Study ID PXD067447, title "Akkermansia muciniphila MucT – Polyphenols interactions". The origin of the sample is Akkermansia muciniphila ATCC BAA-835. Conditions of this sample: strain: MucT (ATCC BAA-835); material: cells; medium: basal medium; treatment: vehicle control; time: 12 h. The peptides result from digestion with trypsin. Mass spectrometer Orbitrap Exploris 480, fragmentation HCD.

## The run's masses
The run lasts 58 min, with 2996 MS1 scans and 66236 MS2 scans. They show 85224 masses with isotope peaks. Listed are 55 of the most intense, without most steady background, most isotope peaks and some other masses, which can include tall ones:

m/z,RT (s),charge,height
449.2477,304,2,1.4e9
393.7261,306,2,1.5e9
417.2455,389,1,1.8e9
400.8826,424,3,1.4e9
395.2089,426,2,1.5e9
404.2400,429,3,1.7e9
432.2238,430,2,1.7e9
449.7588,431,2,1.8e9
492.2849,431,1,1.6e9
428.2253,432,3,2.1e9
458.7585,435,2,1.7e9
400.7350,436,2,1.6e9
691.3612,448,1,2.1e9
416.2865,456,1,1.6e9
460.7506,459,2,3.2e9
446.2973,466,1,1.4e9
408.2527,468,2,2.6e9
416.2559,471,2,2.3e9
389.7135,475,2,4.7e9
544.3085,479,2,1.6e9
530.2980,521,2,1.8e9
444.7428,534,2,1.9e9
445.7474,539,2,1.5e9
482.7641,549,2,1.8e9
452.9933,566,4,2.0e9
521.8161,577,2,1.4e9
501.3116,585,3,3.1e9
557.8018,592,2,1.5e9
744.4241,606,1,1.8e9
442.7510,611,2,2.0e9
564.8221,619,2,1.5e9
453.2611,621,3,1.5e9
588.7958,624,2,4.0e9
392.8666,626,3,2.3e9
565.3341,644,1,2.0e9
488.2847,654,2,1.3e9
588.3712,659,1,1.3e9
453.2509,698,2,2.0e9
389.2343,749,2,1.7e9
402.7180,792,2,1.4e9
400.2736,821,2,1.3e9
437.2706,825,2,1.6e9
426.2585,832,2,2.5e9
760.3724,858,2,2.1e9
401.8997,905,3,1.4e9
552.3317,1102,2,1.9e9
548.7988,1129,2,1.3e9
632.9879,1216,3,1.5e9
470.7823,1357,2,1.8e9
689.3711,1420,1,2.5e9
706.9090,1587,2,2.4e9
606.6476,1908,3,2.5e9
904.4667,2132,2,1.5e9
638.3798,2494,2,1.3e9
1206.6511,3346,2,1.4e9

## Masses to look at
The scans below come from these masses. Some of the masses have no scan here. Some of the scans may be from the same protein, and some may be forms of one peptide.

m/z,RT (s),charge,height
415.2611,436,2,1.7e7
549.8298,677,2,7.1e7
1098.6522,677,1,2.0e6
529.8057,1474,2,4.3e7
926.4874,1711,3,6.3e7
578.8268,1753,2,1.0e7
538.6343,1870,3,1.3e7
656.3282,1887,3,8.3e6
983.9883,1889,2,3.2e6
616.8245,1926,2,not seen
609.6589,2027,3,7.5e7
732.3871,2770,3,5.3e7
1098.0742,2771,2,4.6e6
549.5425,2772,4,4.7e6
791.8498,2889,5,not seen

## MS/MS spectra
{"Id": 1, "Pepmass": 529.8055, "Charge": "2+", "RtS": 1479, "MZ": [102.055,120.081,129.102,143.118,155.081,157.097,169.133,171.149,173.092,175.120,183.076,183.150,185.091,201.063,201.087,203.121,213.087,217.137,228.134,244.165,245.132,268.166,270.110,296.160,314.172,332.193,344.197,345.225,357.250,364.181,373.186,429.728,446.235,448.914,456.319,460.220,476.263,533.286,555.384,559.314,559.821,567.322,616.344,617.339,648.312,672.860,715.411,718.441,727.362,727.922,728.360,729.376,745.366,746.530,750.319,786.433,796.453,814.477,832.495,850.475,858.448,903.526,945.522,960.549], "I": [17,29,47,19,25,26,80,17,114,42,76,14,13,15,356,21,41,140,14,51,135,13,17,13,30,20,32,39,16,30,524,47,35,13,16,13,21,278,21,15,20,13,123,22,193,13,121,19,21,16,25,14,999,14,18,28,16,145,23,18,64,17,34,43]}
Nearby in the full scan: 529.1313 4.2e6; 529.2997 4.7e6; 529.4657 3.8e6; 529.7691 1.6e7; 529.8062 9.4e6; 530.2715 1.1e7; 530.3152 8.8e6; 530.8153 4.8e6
Best hit: IMVVGLNGAGK
Assignment confidence: 99%
Protein: Signal recognition particle protein (ffh, B2UPS9)
Interpreted peaks: {"129.10": "y1-H2O", "217.14": "a2", "245.13": "b2", "332.19": "y4", "344.20": "b3", "446.24": "y5", "559.31": "y6", "616.34": "y7", "715.41": "y8", "814.48": "y9", "945.52": "y10"}
Probably co-isolated: EALPDGMGIR [z=2] - y1 175.12, b2 201.09, b3 314.17, y3 345.23, y4 476.26, y5 533.29, y6 648.31, y7 745.37, y8 858.45

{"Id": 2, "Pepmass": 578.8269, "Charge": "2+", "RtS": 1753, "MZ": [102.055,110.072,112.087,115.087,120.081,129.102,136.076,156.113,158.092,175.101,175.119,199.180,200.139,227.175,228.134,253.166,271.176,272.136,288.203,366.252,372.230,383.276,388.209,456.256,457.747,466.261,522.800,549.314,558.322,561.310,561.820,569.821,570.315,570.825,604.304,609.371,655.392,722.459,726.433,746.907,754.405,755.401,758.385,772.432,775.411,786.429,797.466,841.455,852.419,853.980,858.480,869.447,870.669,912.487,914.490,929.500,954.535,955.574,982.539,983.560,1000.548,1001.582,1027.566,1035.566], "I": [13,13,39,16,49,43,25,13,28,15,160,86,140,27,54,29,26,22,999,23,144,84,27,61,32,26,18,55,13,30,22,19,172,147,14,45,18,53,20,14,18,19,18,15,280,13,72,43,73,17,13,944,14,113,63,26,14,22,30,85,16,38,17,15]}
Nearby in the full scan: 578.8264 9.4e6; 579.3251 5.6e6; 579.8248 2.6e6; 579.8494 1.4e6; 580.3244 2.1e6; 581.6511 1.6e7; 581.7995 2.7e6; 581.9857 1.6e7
Best hit: NIADALRDIR
Assignment confidence: 99%
Protein: Signal recognition particle protein (ffh, B2UPS9)
Interpreted peaks: {"112.09": "immonium R-NH3", "158.09": "y1-NH3", "175.12": "y1", "200.14": "a2", "228.13": "b2", "271.18": "a3", "272.14": "int RD", "288.20": "y2", "372.23": "y6 2+", "456.26": "y8-H2O 2+", "569.82": "parent-H2O 2+", "570.32": "parent-NH3 2+", "655.39": "y5-NH3", "841.46": "y7-NH3", "852.42": "b8-NH3", "858.48": "y7", "869.45": "b8", "912.49": "y8-NH3", "954.54": "a9", "982.54": "b9"}

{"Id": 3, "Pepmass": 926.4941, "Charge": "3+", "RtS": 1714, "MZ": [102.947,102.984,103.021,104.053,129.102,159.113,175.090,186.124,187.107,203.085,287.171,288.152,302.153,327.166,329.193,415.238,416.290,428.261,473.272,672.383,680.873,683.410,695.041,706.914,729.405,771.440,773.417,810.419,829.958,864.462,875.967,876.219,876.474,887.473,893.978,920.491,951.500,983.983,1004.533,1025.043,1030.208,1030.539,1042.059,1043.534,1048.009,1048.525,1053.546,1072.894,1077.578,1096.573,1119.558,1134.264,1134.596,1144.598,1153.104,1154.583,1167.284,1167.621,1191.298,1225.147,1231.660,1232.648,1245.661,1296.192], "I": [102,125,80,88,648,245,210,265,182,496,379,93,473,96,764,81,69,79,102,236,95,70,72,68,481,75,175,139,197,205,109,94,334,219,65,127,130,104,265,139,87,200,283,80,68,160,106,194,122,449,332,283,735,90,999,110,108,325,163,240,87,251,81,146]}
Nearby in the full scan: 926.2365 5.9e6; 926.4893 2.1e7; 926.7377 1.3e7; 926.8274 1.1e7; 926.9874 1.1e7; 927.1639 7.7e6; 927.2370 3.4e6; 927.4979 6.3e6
Best hit: SVTGKPIKFSGEGEKLDQFGPFVPGR
Assignment confidence: 99%
Protein: Signal recognition particle protein (ffh, B2UPS9)
Interpreted peaks: {"159.11": "a2", "186.12": "int GK", "187.11": "b2", "287.17": "int TGK", "288.15": "b3", "327.17": "b4-H2O", "329.19": "y3", "428.26": "y4", "473.27": "b5", "672.38": "y6", "680.87": "y12 2+", "683.41": "b7", "729.41": "y7", "773.42": "b15 2+", "829.96": "b16 2+", "864.46": "y24 3+", "876.47": "y8", "887.47": "b17 2+", "920.49": "parent-H2O 3+", "951.50": "b18 2+", "983.98": "y18 2+", "1004.53": "y9", "1025.04": "b19 2+", "1053.55": "b20 2+", "1119.56": "y10", "1144.60": "y21-NH3 2+", "1153.10": "y21 2+", "1225.15": "b23 2+", "1231.66": "b12", "1232.65": "y11", "1245.66": "y23 2+", "1296.19": "y24 2+"}

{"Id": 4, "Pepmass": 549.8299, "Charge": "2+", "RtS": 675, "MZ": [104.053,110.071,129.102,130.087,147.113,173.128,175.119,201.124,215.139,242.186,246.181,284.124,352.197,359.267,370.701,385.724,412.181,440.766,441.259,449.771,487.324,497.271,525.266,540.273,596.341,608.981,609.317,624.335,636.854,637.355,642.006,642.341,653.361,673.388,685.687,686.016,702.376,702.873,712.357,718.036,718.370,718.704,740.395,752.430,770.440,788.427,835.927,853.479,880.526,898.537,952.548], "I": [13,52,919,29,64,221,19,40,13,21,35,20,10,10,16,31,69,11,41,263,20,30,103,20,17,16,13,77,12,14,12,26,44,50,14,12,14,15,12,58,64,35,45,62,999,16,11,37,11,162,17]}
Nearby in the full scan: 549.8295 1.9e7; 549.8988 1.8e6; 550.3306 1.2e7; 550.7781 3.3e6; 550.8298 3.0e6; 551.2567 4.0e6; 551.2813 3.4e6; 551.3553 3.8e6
Best hit: SIKPGEQIVK
Assignment confidence: 99%
Protein: Signal recognition particle protein (ffh, B2UPS9)
Interpreted peaks: {"129.10": "y1-H2O", "130.09": "y1-NH3", "147.11": "y1", "173.13": "a2", "201.12": "b2", "242.19": "int IK", "246.18": "y2", "284.12": "int PGE", "359.27": "y3", "370.70": "b7 2+", "385.72": "y7 2+", "412.18": "int PGEQ", "440.77": "y8-H2O 2+", "441.26": "y8-NH3 2+", "449.77": "y8 2+", "487.32": "y4", "525.27": "int PGEQI", "624.34": "int PGEQIV", "673.39": "y6", "740.40": "b7", "752.43": "y7-H2O", "770.44": "y7", "853.48": "b8", "880.53": "y8-H2O", "898.54": "y8", "952.55": "b9"}

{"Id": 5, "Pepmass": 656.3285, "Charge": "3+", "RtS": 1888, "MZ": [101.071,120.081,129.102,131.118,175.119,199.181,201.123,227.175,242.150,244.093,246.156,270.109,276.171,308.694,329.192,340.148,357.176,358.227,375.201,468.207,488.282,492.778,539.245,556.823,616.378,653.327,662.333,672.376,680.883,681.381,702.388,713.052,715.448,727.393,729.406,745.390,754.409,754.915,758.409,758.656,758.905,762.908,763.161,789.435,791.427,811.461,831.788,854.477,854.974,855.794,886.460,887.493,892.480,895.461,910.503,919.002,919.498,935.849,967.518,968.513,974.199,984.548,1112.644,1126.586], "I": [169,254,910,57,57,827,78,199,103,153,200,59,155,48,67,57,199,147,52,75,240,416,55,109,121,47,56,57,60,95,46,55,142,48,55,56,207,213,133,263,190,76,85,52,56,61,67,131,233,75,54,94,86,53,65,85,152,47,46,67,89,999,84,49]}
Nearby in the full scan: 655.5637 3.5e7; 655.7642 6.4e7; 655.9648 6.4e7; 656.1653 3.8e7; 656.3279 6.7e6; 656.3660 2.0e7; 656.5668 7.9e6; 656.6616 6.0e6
Compared with scan 3, the neutral mass is about 810.50 Da lighter. Shared peaks include scan 3's y3, y6, y7 and y12 2+.
Best hit: FSGEGEKLDQFGPFVPGR
Assignment confidence: 90%
Protein: Signal recognition particle protein (ffh, B2UPS9)
Interpreted peaks: {"101.07": "immonium Q", "120.08": "immonium F", "175.12": "y1", "329.19": "y3", "672.38": "y6", "680.88": "y12 2+", "681.38": "y12 2+ isotope", "729.41": "y7", "745.39": "y13 2+"}
Probably co-isolated: IIQDLQAKIDGNKESLFTFKPGDVKLEAR [z=5] - b2 227.18, y2 246.16, y3 375.20, y4 488.28, y5 616.38, y6 715.45, y8 887.49, y9 984.55, y10 1112.64

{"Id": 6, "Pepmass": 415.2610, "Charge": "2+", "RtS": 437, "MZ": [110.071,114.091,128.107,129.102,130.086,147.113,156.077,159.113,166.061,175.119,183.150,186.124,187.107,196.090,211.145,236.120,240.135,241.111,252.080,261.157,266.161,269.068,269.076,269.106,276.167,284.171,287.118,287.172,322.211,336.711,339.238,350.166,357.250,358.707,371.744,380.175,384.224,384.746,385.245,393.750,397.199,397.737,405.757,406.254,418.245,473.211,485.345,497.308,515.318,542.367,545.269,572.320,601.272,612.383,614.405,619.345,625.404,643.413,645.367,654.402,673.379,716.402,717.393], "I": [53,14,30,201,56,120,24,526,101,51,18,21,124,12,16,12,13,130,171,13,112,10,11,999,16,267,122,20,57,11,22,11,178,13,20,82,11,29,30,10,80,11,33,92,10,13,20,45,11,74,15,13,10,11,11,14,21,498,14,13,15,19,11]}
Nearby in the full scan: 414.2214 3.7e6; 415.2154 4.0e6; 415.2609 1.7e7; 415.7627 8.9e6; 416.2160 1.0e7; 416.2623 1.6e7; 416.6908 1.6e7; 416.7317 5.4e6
Best hit: SVTGKPIK
Assignment confidence: 99%
Protein: Signal recognition particle protein (ffh, B2UPS9)
Interpreted peaks: {"129.10": "y1-H2O", "130.09": "y1-NH3", "147.11": "y1", "159.11": "a2", "187.11": "b2", "287.17": "int TGK", "322.21": "y6 2+", "339.24": "y3-H2O", "357.25": "y3", "371.74": "y7 2+", "384.22": "int TGKP", "406.25": "parent-H2O 2+", "485.35": "y4", "542.37": "y5", "625.40": "y6-H2O", "643.41": "y6"}

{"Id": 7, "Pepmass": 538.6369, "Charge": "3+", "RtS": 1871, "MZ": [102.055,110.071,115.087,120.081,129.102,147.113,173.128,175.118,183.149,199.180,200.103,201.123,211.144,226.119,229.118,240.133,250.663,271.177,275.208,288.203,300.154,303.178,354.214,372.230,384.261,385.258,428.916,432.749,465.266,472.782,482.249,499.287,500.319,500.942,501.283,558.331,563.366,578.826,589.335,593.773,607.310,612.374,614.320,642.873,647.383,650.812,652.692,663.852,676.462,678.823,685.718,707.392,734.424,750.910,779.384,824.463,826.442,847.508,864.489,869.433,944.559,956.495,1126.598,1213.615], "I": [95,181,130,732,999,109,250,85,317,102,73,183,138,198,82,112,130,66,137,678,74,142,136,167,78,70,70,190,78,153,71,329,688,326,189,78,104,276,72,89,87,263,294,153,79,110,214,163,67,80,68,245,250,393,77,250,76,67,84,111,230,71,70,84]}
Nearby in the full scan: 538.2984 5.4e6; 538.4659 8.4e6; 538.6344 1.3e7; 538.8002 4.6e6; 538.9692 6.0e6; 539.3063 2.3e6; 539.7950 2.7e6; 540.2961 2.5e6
Relative to scan 2, the neutral mass is about 457.25 Da heavier. Shared peaks include scan 2's y1, y2 and y6 2+.
Best hit: ISEKNIADALRDIR
Assignment confidence: 99%
Protein: Signal recognition particle protein (ffh, B2UPS9)
Interpreted peaks: {"102.06": "immonium E", "173.13": "a2", "175.12": "y1", "201.12": "b2", "271.18": "y2-NH3", "288.20": "y2", "300.15": "int IAD", "372.23": "y6 2+", "428.92": "y11 3+", "465.27": "y8 2+", "500.94": "y13 3+", "578.83": "y10 2+", "642.87": "y11 2+", "663.85": "b12 2+", "707.39": "y12 2+", "750.91": "y13 2+"}

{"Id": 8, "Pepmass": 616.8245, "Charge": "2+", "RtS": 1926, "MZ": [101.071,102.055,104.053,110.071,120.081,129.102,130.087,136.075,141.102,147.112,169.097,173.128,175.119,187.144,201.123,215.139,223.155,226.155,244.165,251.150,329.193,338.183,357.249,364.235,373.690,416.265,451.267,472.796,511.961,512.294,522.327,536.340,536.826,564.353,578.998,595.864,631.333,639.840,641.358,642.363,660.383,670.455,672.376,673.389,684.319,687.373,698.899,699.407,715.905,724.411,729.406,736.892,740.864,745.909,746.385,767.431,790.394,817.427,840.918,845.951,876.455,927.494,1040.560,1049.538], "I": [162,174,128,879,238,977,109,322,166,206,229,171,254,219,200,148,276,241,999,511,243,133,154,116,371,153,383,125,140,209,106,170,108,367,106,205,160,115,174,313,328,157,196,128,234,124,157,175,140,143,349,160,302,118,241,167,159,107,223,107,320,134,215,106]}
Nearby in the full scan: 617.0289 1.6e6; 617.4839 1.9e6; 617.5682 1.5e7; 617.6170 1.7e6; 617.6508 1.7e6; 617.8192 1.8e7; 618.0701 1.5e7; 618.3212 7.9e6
Against scan 5, the neutral mass is about 734.33 Da lighter. Recurring here: scan 5's y1, y3, y6 and y7.
Best hit: LDQFGPFVPGR
Assignment confidence: 90%
Protein: Signal recognition particle protein (ffh, B2UPS9)
Interpreted peaks: {"101.07": "immonium Q", "120.08": "immonium F", "175.12": "y1", "201.12": "a2", "329.19": "y3", "672.38": "y6", "729.41": "y7"}

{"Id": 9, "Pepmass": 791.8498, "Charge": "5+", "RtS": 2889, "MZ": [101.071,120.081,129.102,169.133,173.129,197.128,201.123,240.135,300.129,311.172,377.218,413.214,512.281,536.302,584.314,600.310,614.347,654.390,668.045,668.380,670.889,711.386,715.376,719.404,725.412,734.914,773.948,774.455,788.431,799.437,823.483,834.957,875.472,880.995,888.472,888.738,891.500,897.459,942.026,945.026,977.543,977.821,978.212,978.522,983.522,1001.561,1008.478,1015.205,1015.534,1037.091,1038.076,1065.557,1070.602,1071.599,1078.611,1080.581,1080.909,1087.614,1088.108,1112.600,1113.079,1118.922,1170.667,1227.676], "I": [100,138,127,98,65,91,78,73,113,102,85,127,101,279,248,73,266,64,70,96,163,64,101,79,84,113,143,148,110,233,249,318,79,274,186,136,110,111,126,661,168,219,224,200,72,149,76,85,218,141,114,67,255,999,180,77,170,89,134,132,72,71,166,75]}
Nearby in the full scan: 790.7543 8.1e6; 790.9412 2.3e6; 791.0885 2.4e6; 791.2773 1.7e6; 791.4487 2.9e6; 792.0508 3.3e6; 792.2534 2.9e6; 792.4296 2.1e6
Best hit: RPLLVAC[+71.0371]DLVRPAAVDQLATLAEQIGVPVYKPAPGSR
Assignment confidence: 35%
Alternatives: other (65%)
Protein: Signal recognition particle protein (ffh, B2UPS9), if the peptide is right
Interpreted peaks: {"101.07": "immonium Q", "169.13": "int VP-CO", "197.13": "int VP", "240.14": "int PAA", "536.30": "y10 2+", "584.31": "y6", "614.35": "y12 2+", "654.39": "b11 2+", "668.05": "b18 3+", "668.38": "int PLLVAC[+71.0371]", "670.89": "y13 2+", "725.41": "b20 3+", "734.91": "y14 2+", "773.95": "b14 2+", "774.46": "b14 2+ isotope", "788.43": "parent-NH3 5+", "799.44": "y15 2+", "823.48": "b15 2+", "834.96": "y16 2+", "875.47": "y8", "881.00": "b16 2+", "891.50": "y17 2+", "942.03": "y18 2+", "945.03": "b17 2+", "977.54": "y19 2+", "1001.56": "b18 2+", "1037.09": "b19 2+", "1071.60": "y10", "1078.61": "b20-H2O 2+", "1087.61": "b20 2+", "1088.11": "b20 2+ isotope", "1170.67": "y11", "1227.68": "y12"}

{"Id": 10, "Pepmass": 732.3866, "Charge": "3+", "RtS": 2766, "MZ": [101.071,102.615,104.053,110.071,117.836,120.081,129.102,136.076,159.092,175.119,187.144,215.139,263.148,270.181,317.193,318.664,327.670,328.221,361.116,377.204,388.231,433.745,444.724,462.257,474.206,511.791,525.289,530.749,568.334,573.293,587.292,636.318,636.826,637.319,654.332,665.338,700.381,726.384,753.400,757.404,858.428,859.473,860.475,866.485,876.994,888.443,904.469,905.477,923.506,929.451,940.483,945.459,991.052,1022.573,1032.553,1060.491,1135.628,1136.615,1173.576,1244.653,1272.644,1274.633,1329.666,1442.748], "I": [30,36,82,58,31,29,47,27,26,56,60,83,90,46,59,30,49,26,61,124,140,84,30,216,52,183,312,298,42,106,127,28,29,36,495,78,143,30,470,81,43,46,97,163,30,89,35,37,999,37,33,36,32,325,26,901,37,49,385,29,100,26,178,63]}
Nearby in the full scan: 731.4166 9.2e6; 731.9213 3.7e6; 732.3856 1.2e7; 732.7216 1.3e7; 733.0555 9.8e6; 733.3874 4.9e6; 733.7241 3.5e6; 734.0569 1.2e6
Best hit: MADRILGMGDIVGLVEHAAAR
Assignment confidence: 99%
Protein: Signal recognition particle protein (ffh, B2UPS9)
Interpreted peaks: {"104.05": "immonium M", "110.07": "immonium H", "175.12": "y1", "263.15": "y5 2+", "270.18": "int IVG", "317.19": "y3", "318.66": "y6-H2O 2+", "327.67": "y6 2+", "361.12": "int GMGD", "377.20": "y7 2+", "388.23": "y4", "433.75": "y8 2+", "444.72": "b8 2+", "462.26": "y9 2+", "511.79": "y10 2+", "525.29": "y5", "530.75": "b10 2+", "568.33": "y11 2+", "587.29": "b5", "636.32": "y6-H2O", "636.83": "b12 2+", "654.33": "y6", "665.34": "b13 2+", "700.38": "b6", "726.38": "parent-H2O 3+", "753.40": "y7", "757.40": "b7", "866.49": "y8", "888.44": "b8", "904.47": "b17 2+", "923.51": "y9", "945.46": "b9", "1022.57": "y10", "1032.55": "y20 2+", "1060.49": "b10", "1173.58": "b11", "1244.65": "a12", "1272.64": "b12", "1329.67": "b13", "1442.75": "b14"}

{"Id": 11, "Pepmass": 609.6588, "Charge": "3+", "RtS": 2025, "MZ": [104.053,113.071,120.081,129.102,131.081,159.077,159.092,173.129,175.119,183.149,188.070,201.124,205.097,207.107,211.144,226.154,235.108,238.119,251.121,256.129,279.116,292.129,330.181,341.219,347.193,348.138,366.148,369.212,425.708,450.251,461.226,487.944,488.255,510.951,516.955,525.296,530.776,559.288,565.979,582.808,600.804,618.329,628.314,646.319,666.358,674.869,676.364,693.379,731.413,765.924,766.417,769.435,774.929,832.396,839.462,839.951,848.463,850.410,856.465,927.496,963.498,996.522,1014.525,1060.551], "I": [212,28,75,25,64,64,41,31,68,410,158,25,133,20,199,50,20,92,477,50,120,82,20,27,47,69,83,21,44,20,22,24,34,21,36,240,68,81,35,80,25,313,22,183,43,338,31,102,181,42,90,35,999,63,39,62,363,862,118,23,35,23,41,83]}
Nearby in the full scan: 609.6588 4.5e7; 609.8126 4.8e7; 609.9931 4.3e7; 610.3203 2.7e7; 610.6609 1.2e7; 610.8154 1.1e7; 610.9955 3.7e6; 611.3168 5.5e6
Best hit: MFSLLADKLDNTFRR
Assignment confidence: 99%
Protein: Signal recognition particle protein (ffh, B2UPS9)
Interpreted peaks: {"104.05": "immonium M", "120.08": "immonium F", "173.13": "int SL-CO", "175.12": "y1", "201.12": "int SL", "235.11": "int FS", "251.12": "a2", "279.12": "b2", "347.19": "y5 2+", "348.14": "b3-H2O", "366.15": "b3", "461.23": "b4-H2O", "487.94": "y12 3+", "516.96": "y13 3+", "525.30": "y8 2+", "559.29": "b10-NH3 2+", "565.98": "y14 3+", "582.81": "y9 2+", "618.33": "y10 2+", "666.36": "y11-NH3 2+", "674.87": "y11 2+", "693.38": "y5", "731.41": "y12 2+", "765.92": "y13-H2O 2+", "766.42": "y13-NH3 2+", "774.93": "y13 2+", "839.46": "y14-H2O 2+", "839.95": "y14-NH3 2+", "848.46": "y14 2+"}
Probably co-isolated: GTPIPKFDASW [z=2] - b2 159.08, y1 205.10, b3 256.13, y2 292.13, b4 369.21, y7 850.41, b9 927.50, y8 963.50, b10 1014.53, y9 1060.55

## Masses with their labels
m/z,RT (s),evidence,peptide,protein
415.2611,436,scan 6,SVTGKPIK,ffh
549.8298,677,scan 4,SIKPGEQIVK,ffh
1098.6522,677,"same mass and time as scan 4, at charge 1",SIKPGEQIVK,ffh
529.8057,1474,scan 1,IMVVGLNGAGK,ffh
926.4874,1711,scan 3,SVTGKPIKFSGEGEKLDQFGPFVPGR,ffh
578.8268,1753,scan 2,NIADALRDIR,ffh
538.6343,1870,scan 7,ISEKNIADALRDIR,ffh
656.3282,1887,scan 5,FSGEGEKLDQFGPFVPGR,ffh
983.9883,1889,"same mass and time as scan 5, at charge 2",FSGEGEKLDQFGPFVPGR,ffh
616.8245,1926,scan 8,LDQFGPFVPGR,ffh
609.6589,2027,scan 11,MFSLLADKLDNTFRR,ffh
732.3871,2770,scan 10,MADRILGMGDIVGLVEHAAAR,ffh
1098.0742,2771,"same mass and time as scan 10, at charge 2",MADRILGMGDIVGLVEHAAAR,ffh
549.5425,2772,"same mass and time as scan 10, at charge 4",MADRILGMGDIVGLVEHAAAR,ffh
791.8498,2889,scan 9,RPLLVAC[+71.0371]DLVRPAAVDQLATLAEQIGVPVYKPAPGSR (only a guess),"ffh, if the peptide is right"

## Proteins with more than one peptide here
- Scans 1, 2, 3, 4, 5, 6, 7, 8, 10 and 11: 10 peptides of Signal recognition particle protein (ffh, B2UPS9). These scans cover residues 1-15, 22-35, 67-76, 101-111 and 262-308 of its 479 residues. Scan 9 may belong here too.